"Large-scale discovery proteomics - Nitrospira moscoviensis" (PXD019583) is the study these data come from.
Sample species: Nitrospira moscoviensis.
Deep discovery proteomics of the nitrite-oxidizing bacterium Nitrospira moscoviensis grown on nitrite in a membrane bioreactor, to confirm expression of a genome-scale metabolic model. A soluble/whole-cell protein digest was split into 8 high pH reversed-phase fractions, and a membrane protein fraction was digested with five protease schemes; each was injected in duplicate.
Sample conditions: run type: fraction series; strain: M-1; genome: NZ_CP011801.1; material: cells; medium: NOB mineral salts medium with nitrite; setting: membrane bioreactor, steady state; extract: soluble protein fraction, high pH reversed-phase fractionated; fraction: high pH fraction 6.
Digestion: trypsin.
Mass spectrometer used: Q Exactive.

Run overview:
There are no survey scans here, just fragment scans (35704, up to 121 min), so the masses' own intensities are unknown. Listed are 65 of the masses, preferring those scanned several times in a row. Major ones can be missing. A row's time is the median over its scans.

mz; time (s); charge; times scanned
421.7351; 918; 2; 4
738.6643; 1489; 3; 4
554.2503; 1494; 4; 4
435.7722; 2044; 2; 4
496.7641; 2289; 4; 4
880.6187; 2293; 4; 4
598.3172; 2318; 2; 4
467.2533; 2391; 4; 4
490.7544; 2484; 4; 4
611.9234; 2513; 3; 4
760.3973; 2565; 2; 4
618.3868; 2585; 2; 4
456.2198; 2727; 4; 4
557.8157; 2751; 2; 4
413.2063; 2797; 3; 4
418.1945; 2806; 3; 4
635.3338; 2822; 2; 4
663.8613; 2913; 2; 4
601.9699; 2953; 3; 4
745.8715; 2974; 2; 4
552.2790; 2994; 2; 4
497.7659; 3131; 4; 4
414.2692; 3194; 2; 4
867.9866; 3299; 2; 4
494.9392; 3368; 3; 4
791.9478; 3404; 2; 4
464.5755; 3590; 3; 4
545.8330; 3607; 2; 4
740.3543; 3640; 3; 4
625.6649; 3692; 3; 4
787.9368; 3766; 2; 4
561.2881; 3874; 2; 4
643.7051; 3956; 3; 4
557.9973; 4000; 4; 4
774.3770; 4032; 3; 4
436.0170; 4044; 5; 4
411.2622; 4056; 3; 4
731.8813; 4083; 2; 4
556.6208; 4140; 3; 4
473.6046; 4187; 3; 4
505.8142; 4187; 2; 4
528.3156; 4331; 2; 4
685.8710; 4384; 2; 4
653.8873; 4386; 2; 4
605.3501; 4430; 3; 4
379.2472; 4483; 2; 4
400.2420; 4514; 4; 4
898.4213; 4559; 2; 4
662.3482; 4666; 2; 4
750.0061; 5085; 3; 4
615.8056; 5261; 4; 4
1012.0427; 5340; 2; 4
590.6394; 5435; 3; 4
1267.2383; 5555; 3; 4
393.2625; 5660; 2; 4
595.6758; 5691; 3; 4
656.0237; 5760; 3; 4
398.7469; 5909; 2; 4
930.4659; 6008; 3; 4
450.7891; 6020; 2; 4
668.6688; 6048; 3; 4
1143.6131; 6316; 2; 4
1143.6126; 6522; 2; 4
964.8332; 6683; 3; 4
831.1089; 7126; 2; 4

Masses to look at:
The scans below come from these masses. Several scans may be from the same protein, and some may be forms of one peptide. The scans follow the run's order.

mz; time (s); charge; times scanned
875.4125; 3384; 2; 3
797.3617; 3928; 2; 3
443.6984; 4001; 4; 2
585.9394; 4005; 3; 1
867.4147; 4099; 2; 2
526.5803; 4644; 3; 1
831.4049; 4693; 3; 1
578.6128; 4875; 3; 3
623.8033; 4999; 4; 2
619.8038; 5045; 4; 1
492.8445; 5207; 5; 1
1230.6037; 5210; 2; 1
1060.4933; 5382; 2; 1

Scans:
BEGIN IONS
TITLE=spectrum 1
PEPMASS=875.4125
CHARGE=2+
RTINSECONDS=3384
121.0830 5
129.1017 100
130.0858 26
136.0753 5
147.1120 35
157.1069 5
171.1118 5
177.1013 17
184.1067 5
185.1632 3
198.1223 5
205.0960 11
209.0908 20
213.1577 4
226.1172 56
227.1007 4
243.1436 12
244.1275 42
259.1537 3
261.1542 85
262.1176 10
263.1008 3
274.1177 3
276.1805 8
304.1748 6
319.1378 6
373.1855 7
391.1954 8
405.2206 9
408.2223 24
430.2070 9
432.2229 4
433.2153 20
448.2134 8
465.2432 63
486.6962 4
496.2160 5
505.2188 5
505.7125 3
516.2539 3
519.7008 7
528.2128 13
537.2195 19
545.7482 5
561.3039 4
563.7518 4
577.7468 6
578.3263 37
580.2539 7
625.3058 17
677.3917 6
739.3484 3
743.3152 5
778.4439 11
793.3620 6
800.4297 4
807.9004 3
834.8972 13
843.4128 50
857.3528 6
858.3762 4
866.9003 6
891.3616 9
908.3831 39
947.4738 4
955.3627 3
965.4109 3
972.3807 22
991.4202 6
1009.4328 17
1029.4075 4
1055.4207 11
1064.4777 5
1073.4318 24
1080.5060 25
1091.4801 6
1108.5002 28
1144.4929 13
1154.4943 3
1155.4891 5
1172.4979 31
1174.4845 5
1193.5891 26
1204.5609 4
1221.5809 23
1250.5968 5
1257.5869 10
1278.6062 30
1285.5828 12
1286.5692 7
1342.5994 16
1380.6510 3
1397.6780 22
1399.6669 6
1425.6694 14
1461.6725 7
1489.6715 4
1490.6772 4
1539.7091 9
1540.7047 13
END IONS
Assigned peaks:
- y1-H2O, 129.1017
- y2, 261.1542
- y4, 465.2432
- prec-CH4SO 2+, 843.4128
- y2-NH3, 244.1275
- b7-CH4SO, 908.3831
- y5, 578.3263
- y1, 147.1120
- b9, 1172.4979
- b11-CH4SO, 1278.6062
- b9-CH4SO, 1108.5002
- y1-NH3, 130.0858
- b8, 1073.4318
- y3, 408.2223
- b10-CH4SO, 1221.5809
- b7, 972.3807
- b3, 433.2153
- b8 2+, 537.2195
- b8-CH4SO, 1009.4328
- int. GF-CO, 177.1013
- b11, 1342.5994
- b12-CH4SO, 1425.6694
- b13-CH4SO 13C, 1540.7047
- b8-H2O 2+, 528.2128
- y2-H2O, 243.1436
- b10, 1285.5828
- b8-H2O, 1055.4207
- y7, 778.4439
- int. GF, 205.0960
- a10, 1257.5869
- int. FN, 262.1176
- a3, 405.2206
- b13-CH4SO, 1539.7091
- y4-NH3, 448.2134
- y3-NH3, 391.1954
- a2, 276.1805
- b4, 580.2539
- a12, 1461.6725
- b2, 304.1748
- y6, 677.3917
- b9-H2O 2+, 577.7468
- int. GFN, 319.1378
- prec-NH3 2+, 866.9003
- b13-H2O 2+, 793.3620
- b6, 857.3528
- int. LG, 171.1118
- Y immonium, 136.0753
- b5, 743.3152
- y5-NH3, 561.3039
- int. LGFN, 432.2229
- b12 13C, 1490.6772
- b7 2+, 486.6962
- b12, 1489.6715
- int. VL, 213.1577
- b4-CH4SO, 516.2539
- int. VL-CO, 185.1632
- b9-H2O, 1154.4943
- b7-NH3, 955.3627
Candidate sequences:
#1 RFEM[Oxidation]YNDTVLGFNK: almost certain
From: Putative Nitrite oxidoreductase, beta subunit (NITMOv2_4533, A0A0K2GJX9)

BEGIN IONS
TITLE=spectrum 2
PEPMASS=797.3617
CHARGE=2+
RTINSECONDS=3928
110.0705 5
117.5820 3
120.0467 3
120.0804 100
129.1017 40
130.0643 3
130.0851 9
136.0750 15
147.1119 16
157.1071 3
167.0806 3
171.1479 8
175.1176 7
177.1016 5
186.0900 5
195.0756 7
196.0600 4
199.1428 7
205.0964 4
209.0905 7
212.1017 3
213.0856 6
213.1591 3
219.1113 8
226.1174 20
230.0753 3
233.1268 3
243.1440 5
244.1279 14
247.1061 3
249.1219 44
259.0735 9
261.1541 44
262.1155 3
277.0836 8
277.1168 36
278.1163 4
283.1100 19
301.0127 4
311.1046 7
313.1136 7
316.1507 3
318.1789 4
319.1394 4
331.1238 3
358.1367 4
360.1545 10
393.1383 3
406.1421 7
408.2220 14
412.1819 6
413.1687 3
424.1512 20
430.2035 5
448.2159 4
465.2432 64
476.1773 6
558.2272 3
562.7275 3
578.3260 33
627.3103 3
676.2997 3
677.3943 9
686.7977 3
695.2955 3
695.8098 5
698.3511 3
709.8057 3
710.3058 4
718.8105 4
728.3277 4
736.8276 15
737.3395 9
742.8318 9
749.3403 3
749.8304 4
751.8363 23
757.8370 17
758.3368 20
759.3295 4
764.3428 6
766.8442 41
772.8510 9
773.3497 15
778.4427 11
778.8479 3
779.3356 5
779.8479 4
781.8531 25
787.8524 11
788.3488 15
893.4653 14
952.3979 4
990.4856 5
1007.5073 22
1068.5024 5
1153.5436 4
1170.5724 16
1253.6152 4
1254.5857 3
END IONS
Relative to scan 1, this peptide measures about 156.10 Da lighter. The peaks in common include that scan's y1, y2, y3, y4, y5, y6 and y7. Moved by the same mass: scan 1's b3 to 277.1168 (b2 here), b4 to 424.1512 (b3 here).
Assigned peaks:
- F immonium, 120.0804
- y4, 465.2432
- y2, 261.1541
- a2, 249.1219
- y1-H2O, 129.1017
- b2, 277.1168
- y5, 578.3260
- y9, 1007.5073
- b3, 424.1512
- int. M[Oxidation]Y-CO, 283.1100
- y10, 1170.5724
- y1, 147.1119
- Y immonium, 136.0750
- prec-H2O 2+, 788.3488
- y3, 408.2220
- y8, 893.4653
- y2-NH3, 244.1279
- y7, 778.4427
- b3-CH4SO, 360.1545
- y6, 677.3943
- int. EM[Oxidation]-H2O, 259.0735
- y1-NH3, 130.0851
- int. EM[Oxidation], 277.0836
- int. M[Oxidation]Y, 311.1046
- int. NDT-H2O, 313.1136
- b3-H2O, 406.1421
- y2-H2O, 243.1440
- int. GF-CO, 177.1016
- y9-NH3, 990.4856
- int. GF, 205.0964
- int. LGF, 318.1789
- y4-NH3, 448.2159
- b8-CH4SO, 952.3979
- y11-CH4SO, 1253.6152
- int. GFN, 319.1394
- y10-NH3, 1153.5436
- int. ND, 230.0753
- int. VL, 213.1591
- int. NDT, 331.1238
- int. YND, 393.1383
- int. DTV, 316.1507
- int. FN, 262.1155
Candidate sequences:
#1 FEM[Oxidation]YNDTVLGFNK: almost certain
From: Putative Nitrite oxidoreductase, beta subunit (NITMOv2_4533, A0A0K2GJX9)

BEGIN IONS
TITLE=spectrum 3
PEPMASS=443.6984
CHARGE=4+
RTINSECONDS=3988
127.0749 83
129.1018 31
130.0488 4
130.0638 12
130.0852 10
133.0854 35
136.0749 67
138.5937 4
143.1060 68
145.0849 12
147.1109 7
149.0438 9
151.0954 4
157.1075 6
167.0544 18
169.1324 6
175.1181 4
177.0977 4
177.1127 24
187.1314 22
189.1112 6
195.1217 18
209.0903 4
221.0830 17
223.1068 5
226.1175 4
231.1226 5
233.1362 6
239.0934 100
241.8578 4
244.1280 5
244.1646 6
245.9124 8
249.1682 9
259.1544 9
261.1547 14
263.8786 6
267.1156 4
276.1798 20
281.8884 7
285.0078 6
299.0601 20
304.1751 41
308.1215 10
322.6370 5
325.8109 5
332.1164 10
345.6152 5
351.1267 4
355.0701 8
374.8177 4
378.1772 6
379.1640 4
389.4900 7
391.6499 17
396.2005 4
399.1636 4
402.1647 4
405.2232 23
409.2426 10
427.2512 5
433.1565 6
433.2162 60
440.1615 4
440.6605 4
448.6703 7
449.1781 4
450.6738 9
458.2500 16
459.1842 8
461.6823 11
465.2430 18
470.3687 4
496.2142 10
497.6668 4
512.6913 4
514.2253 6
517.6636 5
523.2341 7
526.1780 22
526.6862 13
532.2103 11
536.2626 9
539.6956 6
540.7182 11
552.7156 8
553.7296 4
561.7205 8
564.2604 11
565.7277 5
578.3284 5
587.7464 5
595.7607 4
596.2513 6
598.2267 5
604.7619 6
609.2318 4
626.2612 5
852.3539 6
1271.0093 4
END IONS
Compared with scan 1, the neutral mass is about 21.95 Da heavier. Shared peaks include scan 1's b2, b3, y1, y2, y4 and y5. Moved by the same mass, divided by the ion's charge: scan 1's b7 2+ to 497.6668.
Assigned peaks:
- Y immonium, 136.0749
- b3, 433.2162
- b2, 304.1751
- y1-H2O, 129.1018
- a3, 405.2232
- a2, 276.1798
- y4, 465.2430
- y2, 261.1547
- b4, 564.2604
- y1-NH3, 130.0852
- a4, 536.2626
- y9 2+, 523.2341
- y1, 147.1109
- y10-NH3 2+, 596.2513
- y10 2+, 604.7619
- y9-H2O 2+, 514.2253
- y5, 578.3284
- y2-NH3, 244.1280
- y10-H2O 2+, 595.7607
- b7 2+, 497.6668
Candidate sequences:
#1 RFEMYNDTVLGFNK and a calcium ion in place of two protons (+37.947 Da), position not fixed by the fragments: highly likely
From: Putative Nitrite oxidoreductase, beta subunit (NITMOv2_4533, A0A0K2GJX9)

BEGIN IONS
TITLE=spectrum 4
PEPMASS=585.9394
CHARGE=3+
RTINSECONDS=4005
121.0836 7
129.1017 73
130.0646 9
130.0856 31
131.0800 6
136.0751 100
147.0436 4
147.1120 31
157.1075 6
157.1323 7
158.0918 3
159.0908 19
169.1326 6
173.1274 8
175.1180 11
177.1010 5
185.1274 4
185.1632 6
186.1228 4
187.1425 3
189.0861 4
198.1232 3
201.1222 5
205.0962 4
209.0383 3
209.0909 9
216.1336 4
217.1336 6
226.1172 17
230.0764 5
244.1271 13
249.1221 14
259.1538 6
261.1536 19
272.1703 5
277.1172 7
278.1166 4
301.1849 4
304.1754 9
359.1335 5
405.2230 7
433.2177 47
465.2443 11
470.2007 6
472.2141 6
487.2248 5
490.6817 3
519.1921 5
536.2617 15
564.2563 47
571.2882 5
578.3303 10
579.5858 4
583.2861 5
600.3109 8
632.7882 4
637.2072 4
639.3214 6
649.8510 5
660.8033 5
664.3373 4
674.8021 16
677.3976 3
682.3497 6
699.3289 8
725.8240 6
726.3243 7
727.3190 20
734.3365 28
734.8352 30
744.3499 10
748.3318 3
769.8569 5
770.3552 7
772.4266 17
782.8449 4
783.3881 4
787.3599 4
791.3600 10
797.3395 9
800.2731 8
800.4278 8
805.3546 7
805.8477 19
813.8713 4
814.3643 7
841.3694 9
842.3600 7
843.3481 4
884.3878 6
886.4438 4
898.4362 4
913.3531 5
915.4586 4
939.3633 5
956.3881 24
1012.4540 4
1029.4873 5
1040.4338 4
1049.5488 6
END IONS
Assigned peaks: no assignments
Candidate sequences: no peptide assigned

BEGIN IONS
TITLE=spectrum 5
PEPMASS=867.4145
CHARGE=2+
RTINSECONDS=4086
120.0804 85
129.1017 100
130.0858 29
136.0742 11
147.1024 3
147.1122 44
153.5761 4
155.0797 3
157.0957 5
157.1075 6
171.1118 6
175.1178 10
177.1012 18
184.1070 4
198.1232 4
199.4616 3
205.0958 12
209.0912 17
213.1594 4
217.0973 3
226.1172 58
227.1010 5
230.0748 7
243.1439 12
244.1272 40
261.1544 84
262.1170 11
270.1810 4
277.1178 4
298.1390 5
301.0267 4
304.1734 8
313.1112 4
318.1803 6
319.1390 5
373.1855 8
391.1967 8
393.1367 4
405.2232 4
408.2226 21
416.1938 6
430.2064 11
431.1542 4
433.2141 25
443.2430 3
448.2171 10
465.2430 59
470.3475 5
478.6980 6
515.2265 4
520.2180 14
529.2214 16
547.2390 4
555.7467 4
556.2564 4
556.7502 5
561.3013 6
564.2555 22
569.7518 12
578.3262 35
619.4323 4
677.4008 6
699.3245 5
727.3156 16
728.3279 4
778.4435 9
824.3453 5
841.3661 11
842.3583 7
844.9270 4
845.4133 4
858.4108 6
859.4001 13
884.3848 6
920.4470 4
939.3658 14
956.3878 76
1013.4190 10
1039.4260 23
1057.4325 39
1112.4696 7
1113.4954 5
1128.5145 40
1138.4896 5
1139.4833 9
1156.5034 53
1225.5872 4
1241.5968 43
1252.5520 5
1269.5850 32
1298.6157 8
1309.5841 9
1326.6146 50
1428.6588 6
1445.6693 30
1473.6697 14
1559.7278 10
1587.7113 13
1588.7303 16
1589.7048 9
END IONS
Relative to scan 1, this peptide measures about 16.00 Da lighter. Shared peaks include scan 1's b3, y1, y2, y3, y4, y5, y6 and y7. Shifted by that mass, divided by the ion's charge: scan 1's b4 to 564.2555, b5 to 727.3156, b6 to 841.3661, b7 to 956.3878, b7 2+ to 478.6980.
Assigned peaks:
- y1-H2O, 129.1017
- F immonium, 120.0804
- y2, 261.1544
- b7, 956.3878
- y4, 465.2430
- b9, 1156.5034
- b11, 1326.6146
- y1, 147.1122
- a10, 1241.5968
- a9, 1128.5145
- y2-NH3, 244.1272
- b8, 1057.4325
- y5, 578.3262
- b10, 1269.5850
- y1-NH3, 130.0858
- b3, 433.2141
- b8-H2O, 1039.4260
- b4, 564.2555
- y3, 408.2226
- int. GF-CO, 177.1012
- b8 2+, 529.2214
- b5, 727.3156
- b12, 1473.6697
- b8-H2O 2+, 520.2180
- b7-NH3, 939.3658
- b13, 1587.7113
- int. GF, 205.0958
- y2-H2O, 243.1439
- b9-H2O 2+, 569.7518
- Y immonium, 136.0742
- b6, 841.3661
- int. FN, 262.1170
- y13-H2O, 1559.7278
- y4-NH3, 448.2171
- b9-NH3, 1139.4833
- y7, 778.4435
- b11-NH3, 1309.5841
- a11, 1298.6157
- b2, 304.1734
- y3-NH3, 391.1967
- int. ND, 230.0748
- b7 2+, 478.6980
- y5-NH3, 561.3013
- int. LGF, 318.1803
- prec-H2O 2+, 858.4108
- int. LG, 171.1118
- y6, 677.4008
- b3-NH3, 416.1938
- int. GFN, 319.1390
- b9-H2O, 1138.4896
- b10-NH3, 1252.5520
- a5, 699.3245
- b6-NH3, 824.3453
- a3, 405.2232
- b12-H2O 2+, 728.3279
- int. FE, 277.1178
- int. VLG, 270.1810
- b4-NH3, 547.2390
- int. VL, 213.1594
- int. YND, 393.1367
Candidate sequences:
#1 RFEMYNDTVLGFNK: almost certain
From: Putative Nitrite oxidoreductase, beta subunit (NITMOv2_4533, A0A0K2GJX9)

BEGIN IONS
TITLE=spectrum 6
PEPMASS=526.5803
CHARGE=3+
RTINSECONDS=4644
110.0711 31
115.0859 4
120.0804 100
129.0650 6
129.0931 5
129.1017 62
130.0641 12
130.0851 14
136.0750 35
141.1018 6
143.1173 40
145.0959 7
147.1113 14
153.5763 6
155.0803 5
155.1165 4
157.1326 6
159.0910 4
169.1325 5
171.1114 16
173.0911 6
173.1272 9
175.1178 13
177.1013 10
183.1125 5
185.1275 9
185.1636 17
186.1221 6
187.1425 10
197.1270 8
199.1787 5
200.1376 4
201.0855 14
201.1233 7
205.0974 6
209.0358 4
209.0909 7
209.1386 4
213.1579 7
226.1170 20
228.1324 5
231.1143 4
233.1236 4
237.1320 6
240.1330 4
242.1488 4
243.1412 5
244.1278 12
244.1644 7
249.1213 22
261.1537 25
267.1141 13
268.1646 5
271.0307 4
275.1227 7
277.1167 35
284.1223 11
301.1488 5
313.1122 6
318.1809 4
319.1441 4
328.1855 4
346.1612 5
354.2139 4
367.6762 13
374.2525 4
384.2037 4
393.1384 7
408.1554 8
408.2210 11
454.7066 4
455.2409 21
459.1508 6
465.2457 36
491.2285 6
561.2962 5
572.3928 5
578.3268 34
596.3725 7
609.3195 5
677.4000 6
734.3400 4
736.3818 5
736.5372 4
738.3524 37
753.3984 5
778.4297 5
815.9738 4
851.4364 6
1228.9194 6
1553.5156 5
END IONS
Against scan 2, this peptide measures about 15.99 Da lighter. The peaks in common include that scan's b2, y1, y2, y3, y4, y5, y6 and y7. Shifted by that mass: that scan's b3 to 408.1554.
Assigned peaks:
- F immonium, 120.0804
- y1-H2O, 129.1017
- y4, 465.2457
- Y immonium, 136.0750
- b2, 277.1167
- y5, 578.3268
- y2, 261.1537
- a2, 249.1213
- y1, 147.1113
- y1-NH3, 130.0851
- y2-NH3, 244.1278
- y3, 408.2210
- b3, 408.1554
- int. YND, 393.1384
- y6, 677.4000
- y2-H2O, 243.1412
- y7, 778.4297
- y5-NH3, 561.2962
- int. LGF, 318.1809
- y4 2+, 233.1236
Candidate sequences:
#1 FEMYNDTVLGFNK: almost certain
From: Putative Nitrite oxidoreductase, beta subunit (NITMOv2_4533, A0A0K2GJX9)

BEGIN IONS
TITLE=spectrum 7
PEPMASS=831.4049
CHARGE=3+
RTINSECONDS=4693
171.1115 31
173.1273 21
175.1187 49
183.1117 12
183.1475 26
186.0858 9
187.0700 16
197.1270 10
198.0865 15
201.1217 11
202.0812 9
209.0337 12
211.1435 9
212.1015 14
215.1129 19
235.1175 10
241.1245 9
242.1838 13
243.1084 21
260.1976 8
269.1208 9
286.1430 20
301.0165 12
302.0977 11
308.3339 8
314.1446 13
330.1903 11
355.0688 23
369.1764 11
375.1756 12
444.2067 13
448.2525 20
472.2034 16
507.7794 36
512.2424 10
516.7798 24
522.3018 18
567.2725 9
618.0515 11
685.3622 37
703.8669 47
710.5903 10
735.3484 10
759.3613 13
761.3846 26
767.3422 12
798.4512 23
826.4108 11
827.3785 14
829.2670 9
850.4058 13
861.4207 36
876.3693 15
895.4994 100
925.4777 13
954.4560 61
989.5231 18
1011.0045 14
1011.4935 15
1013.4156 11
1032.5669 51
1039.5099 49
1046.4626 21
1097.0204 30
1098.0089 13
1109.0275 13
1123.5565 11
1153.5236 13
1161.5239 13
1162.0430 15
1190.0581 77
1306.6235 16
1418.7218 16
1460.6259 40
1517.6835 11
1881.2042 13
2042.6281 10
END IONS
Assigned peaks:
- y7, 895.4994
- y19 2+, 1190.0581
- y14 2+, 954.4560
- y8, 1032.5669
- y16 2+, 1039.5099
- y1, 175.1187
- y10 2+, 703.8669
- b12, 1460.6259
- y5, 685.3622
- y13 2+, 861.4207
- b2, 171.1115
- y17 2+, 1097.0204
- int. PL-CO, 183.1475
- y11 2+, 761.3846
- y8 2+, 516.7798
- y6, 798.4512
- y7 2+, 448.2525
- y4, 522.3018
- int. GE, 187.0700
- b5, 472.2034
- y15 2+, 1011.0045
- a5, 444.2067
- int. RW[Dioxidation], 375.1756
- int. GED, 302.0977
- int. HP, 235.1175
- int. PL, 211.1435
- b6-H2O, 567.2725
Candidate sequences:
#1 IGEDGLWAEDRW[Dioxidation]HPLYYAIR: highly likely
From: Putative Nitrite oxidoreductase, beta subunit (NITMOv2_4533, A0A0K2GJX9)

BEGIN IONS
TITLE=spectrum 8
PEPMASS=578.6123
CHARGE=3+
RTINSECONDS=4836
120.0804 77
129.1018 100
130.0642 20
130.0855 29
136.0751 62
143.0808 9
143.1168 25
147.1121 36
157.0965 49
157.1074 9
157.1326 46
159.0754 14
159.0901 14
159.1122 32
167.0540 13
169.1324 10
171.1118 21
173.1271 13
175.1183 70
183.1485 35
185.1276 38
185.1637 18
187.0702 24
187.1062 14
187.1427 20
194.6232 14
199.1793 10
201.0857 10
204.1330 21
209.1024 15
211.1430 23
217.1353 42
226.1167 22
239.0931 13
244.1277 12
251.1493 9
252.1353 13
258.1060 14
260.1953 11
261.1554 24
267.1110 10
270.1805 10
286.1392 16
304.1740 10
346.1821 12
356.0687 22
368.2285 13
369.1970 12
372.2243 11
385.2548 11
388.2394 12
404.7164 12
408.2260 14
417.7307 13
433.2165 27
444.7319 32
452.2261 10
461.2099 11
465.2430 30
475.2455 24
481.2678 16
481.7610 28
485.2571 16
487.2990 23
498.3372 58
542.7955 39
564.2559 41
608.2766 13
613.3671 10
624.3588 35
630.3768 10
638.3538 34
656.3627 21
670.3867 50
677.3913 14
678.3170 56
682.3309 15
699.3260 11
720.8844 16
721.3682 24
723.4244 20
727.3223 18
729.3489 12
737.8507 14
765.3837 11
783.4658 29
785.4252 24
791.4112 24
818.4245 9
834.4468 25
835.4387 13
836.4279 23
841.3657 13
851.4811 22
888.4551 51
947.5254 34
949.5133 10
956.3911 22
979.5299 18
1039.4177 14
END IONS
The same neutral mass as scan 5, at another charge, but 12 min later. Shared peaks include scan 5's b5, b6, b7, y1, y2, y3, y4 and y6.
Assigned peaks:
- y1-H2O, 129.1018
- F immonium, 120.0804
- Y immonium, 136.0751
- b4, 564.2559
- y1, 147.1121
- y4, 465.2430
- y1-NH3, 130.0855
- b3, 433.2165
- y2, 261.1554
- b7, 956.3911
- b5, 727.3223
- b8-H2O, 1039.4177
- y3, 408.2260
- y6, 677.3913
- b6, 841.3657
- y2-NH3, 244.1277
- a5, 699.3260
- b2, 304.1740
Candidate sequences:
#1 RFEMYNDTVLGFNK: almost certain
From: Putative Nitrite oxidoreductase, beta subunit (NITMOv2_4533, A0A0K2GJX9)
Probably mixed in: HKGEELAALLGDLPIR, charge 3, m/z 577.99; its peaks: y1 175.1183, y3 385.2548, b4 452.2261, y4 498.3372, y5 613.3671, y6 670.3867, b7 765.3837, y7 783.4658, b8 836.4279

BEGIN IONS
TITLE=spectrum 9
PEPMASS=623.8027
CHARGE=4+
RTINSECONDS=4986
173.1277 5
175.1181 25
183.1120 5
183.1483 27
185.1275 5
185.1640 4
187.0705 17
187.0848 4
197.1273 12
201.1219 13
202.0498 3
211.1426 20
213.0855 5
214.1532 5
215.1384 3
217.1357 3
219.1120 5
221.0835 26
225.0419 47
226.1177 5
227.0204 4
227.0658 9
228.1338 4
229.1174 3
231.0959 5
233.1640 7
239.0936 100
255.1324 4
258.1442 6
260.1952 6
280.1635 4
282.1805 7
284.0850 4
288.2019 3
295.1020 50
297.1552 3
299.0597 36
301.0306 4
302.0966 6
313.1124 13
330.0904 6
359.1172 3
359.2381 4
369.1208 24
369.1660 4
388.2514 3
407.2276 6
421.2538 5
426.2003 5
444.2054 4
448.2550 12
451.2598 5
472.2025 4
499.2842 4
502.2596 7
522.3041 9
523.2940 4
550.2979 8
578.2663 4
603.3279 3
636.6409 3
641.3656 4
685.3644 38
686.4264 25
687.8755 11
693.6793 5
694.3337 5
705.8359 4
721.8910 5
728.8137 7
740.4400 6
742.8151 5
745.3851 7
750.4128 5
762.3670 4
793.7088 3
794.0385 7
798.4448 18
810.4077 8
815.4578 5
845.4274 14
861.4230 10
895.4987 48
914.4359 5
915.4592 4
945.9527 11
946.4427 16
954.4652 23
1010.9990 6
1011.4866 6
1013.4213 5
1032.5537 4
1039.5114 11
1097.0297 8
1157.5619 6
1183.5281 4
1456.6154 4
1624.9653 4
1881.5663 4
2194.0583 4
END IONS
The same neutral mass as scan 7, in a different charge state, but 5 min later. A modification may sit on another residue here, which would move the fragments between the two sites. Shared peaks include scan 7's y6, y7, y7 2+, y8, y14 2+, y15 2+, y16 2+ and y17 2+.
Assigned peaks:
- y7, 895.4987
- y5, 685.3644
- y1, 175.1181
- y14 2+, 954.4652
- y6, 798.4448
- y13 2+, 845.4274
- y7 2+, 448.2550
- y16 2+, 1039.5114
- y10 2+, 687.8755
- y14-NH3 2+, 945.9527
- y4, 522.3041
- y17 2+, 1097.0297
- y19 3+ 13C, 794.0385
- y11 2+, 745.3851
- int. GED, 302.0966
- y15 2+, 1010.9990
- int. GED-H2O, 284.0850
- a5, 444.2054
- y8, 1032.5537
- y3, 359.2381
- b5, 472.2025
- y19 3+, 793.7088
- y14 3+, 636.6409
- y2, 288.2019
- int. GEDG, 359.1172
Candidate sequences:
#1 IGEDGLW[Dioxidation]AEDRWHPLYYAIR: highly likely
From: Putative Nitrite oxidoreductase, beta subunit (NITMOv2_4533, A0A0K2GJX9)

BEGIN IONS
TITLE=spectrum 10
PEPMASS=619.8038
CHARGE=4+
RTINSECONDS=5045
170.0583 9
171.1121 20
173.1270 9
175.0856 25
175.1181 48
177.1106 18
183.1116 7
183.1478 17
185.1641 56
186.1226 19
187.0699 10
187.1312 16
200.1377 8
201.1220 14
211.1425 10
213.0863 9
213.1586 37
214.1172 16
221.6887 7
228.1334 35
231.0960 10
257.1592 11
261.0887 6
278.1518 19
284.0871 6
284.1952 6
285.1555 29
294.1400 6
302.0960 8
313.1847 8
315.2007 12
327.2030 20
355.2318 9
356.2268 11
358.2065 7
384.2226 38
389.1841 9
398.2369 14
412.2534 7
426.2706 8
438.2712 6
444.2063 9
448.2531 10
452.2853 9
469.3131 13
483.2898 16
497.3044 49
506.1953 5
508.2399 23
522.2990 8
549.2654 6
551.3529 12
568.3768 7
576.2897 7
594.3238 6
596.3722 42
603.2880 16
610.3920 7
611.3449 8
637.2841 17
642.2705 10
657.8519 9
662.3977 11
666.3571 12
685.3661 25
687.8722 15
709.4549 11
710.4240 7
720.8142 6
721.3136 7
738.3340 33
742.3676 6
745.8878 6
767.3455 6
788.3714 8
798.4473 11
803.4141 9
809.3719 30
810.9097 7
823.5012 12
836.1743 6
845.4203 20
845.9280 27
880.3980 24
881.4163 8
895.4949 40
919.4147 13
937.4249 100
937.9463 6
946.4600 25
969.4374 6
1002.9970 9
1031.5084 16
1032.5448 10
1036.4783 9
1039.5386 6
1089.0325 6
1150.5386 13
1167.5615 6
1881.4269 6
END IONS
Against scan 9, the neutral mass is about 16.00 Da lighter. Recurring here: that scan's y4, y5, y6, y7, y7 2+, y8, y10 2+ and y13 2+. Moved by the same mass, divided by the ion's charge: that scan's y14 2+ to 946.4600, y15 2+ to 1002.9970, y16 2+ to 1031.5084, y17 2+ to 1089.0325, y19 3+ to 788.3714.
Assigned peaks:
- y1, 175.1181
- y7, 895.4949
- y13 2+ 13C, 845.9280
- y5, 685.3661
- y14 2+, 946.4600
- b2, 171.1121
- y13 2+, 845.4203
- y16 2+, 1031.5084
- y10 2+, 687.8722
- y6, 798.4473
- y8, 1032.5448
- y7 2+, 448.2531
- y15 2+, 1002.9970
- y4, 522.2990
- y19 3+, 788.3714
- y14-NH3 2+, 937.9463
- y17 2+, 1089.0325
- b9-H2O, 969.4374
Candidate sequences:
#1 IGEDGLW[Oxidation]AEDRWHPLYYAIR: highly likely
From: Putative Nitrite oxidoreductase, beta subunit (NITMOv2_4533, A0A0K2GJX9)

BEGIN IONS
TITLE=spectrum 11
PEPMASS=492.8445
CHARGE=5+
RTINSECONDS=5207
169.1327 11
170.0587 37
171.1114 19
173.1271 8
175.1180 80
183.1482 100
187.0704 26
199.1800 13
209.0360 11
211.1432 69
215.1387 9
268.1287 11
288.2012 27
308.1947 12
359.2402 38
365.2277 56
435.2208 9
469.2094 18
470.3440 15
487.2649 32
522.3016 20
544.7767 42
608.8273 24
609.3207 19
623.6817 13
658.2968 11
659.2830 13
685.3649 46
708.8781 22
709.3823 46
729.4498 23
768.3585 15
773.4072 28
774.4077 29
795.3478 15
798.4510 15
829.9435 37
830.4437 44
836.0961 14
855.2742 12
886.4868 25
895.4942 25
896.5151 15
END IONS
Against scan 10, this peptide measures about 16.00 Da lighter. Recurring here: that scan's b2, y1, y4, y5, y6 and y7.
Assigned peaks:
- y1, 175.1180
- y5, 685.3649
- y3, 359.2402
- y2, 288.2012
- y7, 895.4942
- y4, 522.3016
- b2, 171.1114
- y6, 798.4510
Candidate sequences:
#1 IGEDGLWAEDRWHPLYYAIR: highly likely
From: Putative Nitrite oxidoreductase, beta subunit (NITMOv2_4533, A0A0K2GJX9)

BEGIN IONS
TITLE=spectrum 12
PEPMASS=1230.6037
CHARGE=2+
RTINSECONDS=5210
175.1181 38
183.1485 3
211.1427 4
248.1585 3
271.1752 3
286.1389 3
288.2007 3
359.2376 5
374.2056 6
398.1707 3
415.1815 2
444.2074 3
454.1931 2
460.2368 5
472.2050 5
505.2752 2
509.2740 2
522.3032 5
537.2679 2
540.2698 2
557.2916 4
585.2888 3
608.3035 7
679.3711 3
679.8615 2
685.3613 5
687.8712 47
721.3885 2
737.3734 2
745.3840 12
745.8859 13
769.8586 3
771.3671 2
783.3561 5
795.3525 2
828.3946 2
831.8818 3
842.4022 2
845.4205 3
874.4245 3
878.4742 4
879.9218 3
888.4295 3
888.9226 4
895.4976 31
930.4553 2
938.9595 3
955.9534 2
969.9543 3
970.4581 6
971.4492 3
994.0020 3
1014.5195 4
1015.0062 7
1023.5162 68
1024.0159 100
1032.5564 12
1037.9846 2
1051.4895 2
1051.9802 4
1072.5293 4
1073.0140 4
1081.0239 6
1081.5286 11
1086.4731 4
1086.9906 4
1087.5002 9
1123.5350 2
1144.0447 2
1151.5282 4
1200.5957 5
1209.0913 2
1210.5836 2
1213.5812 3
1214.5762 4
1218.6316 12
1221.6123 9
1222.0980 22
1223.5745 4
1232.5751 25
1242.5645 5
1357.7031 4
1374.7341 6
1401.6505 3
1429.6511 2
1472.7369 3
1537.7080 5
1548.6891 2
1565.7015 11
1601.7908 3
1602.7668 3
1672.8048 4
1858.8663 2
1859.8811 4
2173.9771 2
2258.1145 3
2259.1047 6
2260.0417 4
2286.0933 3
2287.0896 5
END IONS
The same neutral mass as scan 11, in a different charge state and at about the same time. Shared peaks include that scan's y1, y2, y3, y4, y5 and y7.
Assigned peaks:
- y16 2+ 13C, 1024.0159
- y16 2+, 1023.5162
- y10 2+, 687.8712
- y1, 175.1181
- y7, 895.4976
- prec-NH3 2+, 1222.0980
- y11 2+ 13C, 745.8859
- y11 2+, 745.3840
- y8, 1032.5564
- y9, 1218.6316
- y17 2+ 13C, 1081.5286
- b13, 1565.7015
- prec-H2O 2+, 1221.6123
- b18 2+ 13C, 1087.5002
- y16-NH3 2+, 1015.0062
- int. PLYYA, 608.3035
- b16 2+ 13C, 970.4581
- y17 2+, 1081.0239
- int. PLY, 374.2056
- y10, 1374.7341
- y4, 522.3032
- b11, 1242.5645
- y5, 685.3613
- b5, 472.2050
- y3, 359.2376
- b19 13C, 2287.0896
- a13, 1537.7080
- b13 2+, 783.3561
- y13-NH3, 1672.8048
- b18 2+, 1086.9906
- a6, 557.2916
- b10, 1086.4731
- int. PL, 211.1427
- y7-NH3, 878.4742
- y10-NH3, 1357.7031
- y17-NH3 2+, 1072.5293
- a11, 1214.5762
- y14-NH3 13C, 1859.8811
- y16-H2O 2+, 1014.5195
- y12-NH3, 1601.7908
- int. PL-CO, 183.1485
- y11-NH3, 1472.7369
- b16 2+, 969.9543
- y2, 288.2007
- b15 2+, 888.4295
- b6, 585.2888
- b19, 2286.0933
- a5, 444.2074
- y2-NH3, 271.1752
- y13 2+, 845.4205
- int. YYA, 398.1707
- b9, 971.4492
- b14 2+, 831.8818
- b15-NH3 2+, 879.9218
- int. DGL, 286.1389
- b17 2+, 1051.4895
- b13-NH3, 1548.6891
- int. PLYYAI, 721.3885
- b8, 842.4022
- b4, 415.1815
- y4-NH3, 505.2752
- int. PLYY, 537.2679
- b5-H2O, 454.1931
- b7, 771.3671
- y14-NH3, 1858.8663
Candidate sequences:
#1 IGEDGLWAEDRWHPLYYAIR: almost certain
From: Putative Nitrite oxidoreductase, beta subunit (NITMOv2_4533, A0A0K2GJX9)

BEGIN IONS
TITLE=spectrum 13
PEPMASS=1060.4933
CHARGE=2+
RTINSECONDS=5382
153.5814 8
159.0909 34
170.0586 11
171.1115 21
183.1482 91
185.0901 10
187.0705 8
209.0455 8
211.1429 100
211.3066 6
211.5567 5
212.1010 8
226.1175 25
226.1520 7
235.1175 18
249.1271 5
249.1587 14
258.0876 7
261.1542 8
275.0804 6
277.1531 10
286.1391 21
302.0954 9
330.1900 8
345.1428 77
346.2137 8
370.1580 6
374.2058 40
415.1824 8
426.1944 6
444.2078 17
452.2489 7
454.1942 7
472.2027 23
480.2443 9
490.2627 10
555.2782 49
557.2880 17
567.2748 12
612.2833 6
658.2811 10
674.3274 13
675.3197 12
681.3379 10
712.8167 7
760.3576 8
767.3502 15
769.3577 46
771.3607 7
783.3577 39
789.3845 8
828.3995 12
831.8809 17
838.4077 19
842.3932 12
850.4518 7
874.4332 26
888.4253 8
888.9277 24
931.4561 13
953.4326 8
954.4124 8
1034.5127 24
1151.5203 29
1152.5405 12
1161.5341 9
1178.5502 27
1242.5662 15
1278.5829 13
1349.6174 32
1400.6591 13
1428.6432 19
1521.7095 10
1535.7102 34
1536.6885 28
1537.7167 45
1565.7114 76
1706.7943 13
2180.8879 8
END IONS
Against scan 11, the neutral mass is about 340.21 Da lighter. Recurring here: that scan's b2. Moved by the same mass: scan 11's y5 to 345.1428 (y2 here), y7 to 555.2782 (y4 here).
Assigned peaks:
- y2, 345.1428
- b13, 1565.7114
- y4, 555.2782
- a13, 1537.7167
- int. PLY, 374.2058
- b13 2+, 783.3577
- W immonium, 159.0909
- y11, 1535.7102
- y10, 1349.6174
- y7, 1034.5127
- b5, 472.2027
- b2, 171.1115
- int. DGL, 286.1391
- b12, 1428.6432
- a5, 444.2078
- b14 2+, 831.8809
- b11, 1242.5662
- a12, 1400.6591
- y9, 1278.5829
- b6-H2O, 567.2748
- b8, 842.3932
- y10 2+, 675.3197
- int. RWH, 480.2443
- int. GED, 302.0954
- b4, 415.1824
- b15 2+, 888.4253
- b9-H2O, 953.4326
- b7, 771.3607
- b5-H2O, 454.1942
Candidate sequences:
#1 IGEDGLWAEDRWHPLYY: almost certain
From: Putative Nitrite oxidoreductase, beta subunit (NITMOv2_4533, A0A0K2GJX9)

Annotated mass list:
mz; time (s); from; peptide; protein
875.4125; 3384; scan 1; RFEM[Oxidation]YNDTVLGFNK; Putative Nitrite oxidoreductase, beta subunit (A0A0K2GJX9)
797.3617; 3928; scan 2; FEM[Oxidation]YNDTVLGFNK; Putative Nitrite oxidoreductase, beta subunit (A0A0K2GJX9)
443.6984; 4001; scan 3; RFEMYNDTVLGFNK with a calcium ion in place of two protons (+37.947 Da) (unlocalised); Putative Nitrite oxidoreductase, beta subunit (A0A0K2GJX9)
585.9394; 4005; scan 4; unassigned; -
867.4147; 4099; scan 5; RFEMYNDTVLGFNK; Putative Nitrite oxidoreductase, beta subunit (A0A0K2GJX9)
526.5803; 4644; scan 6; FEMYNDTVLGFNK; Putative Nitrite oxidoreductase, beta subunit (A0A0K2GJX9)
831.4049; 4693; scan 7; IGEDGLWAEDRW[Dioxidation]HPLYYAIR; Putative Nitrite oxidoreductase, beta subunit (A0A0K2GJX9)
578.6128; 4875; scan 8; RFEMYNDTVLGFNK; Putative Nitrite oxidoreductase, beta subunit (A0A0K2GJX9)
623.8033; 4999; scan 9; IGEDGLW[Dioxidation]AEDRWHPLYYAIR; Putative Nitrite oxidoreductase, beta subunit (A0A0K2GJX9)
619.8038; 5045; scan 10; IGEDGLW[Oxidation]AEDRWHPLYYAIR; Putative Nitrite oxidoreductase, beta subunit (A0A0K2GJX9)
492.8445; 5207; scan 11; IGEDGLWAEDRWHPLYYAIR; Putative Nitrite oxidoreductase, beta subunit (A0A0K2GJX9)
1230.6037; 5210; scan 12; IGEDGLWAEDRWHPLYYAIR; Putative Nitrite oxidoreductase, beta subunit (A0A0K2GJX9)
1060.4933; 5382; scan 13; IGEDGLWAEDRWHPLYY; Putative Nitrite oxidoreductase, beta subunit (A0A0K2GJX9)

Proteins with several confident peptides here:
- Scans 1, 2, 3, 5, 6, 7, 8, 9, 10, 11, 12 and 13: 4 peptides of Putative Nitrite oxidoreductase, beta subunit (NITMOv2_4533, A0A0K2GJX9). These scans cover residues 285-304 and 391-404 of its 429 residues.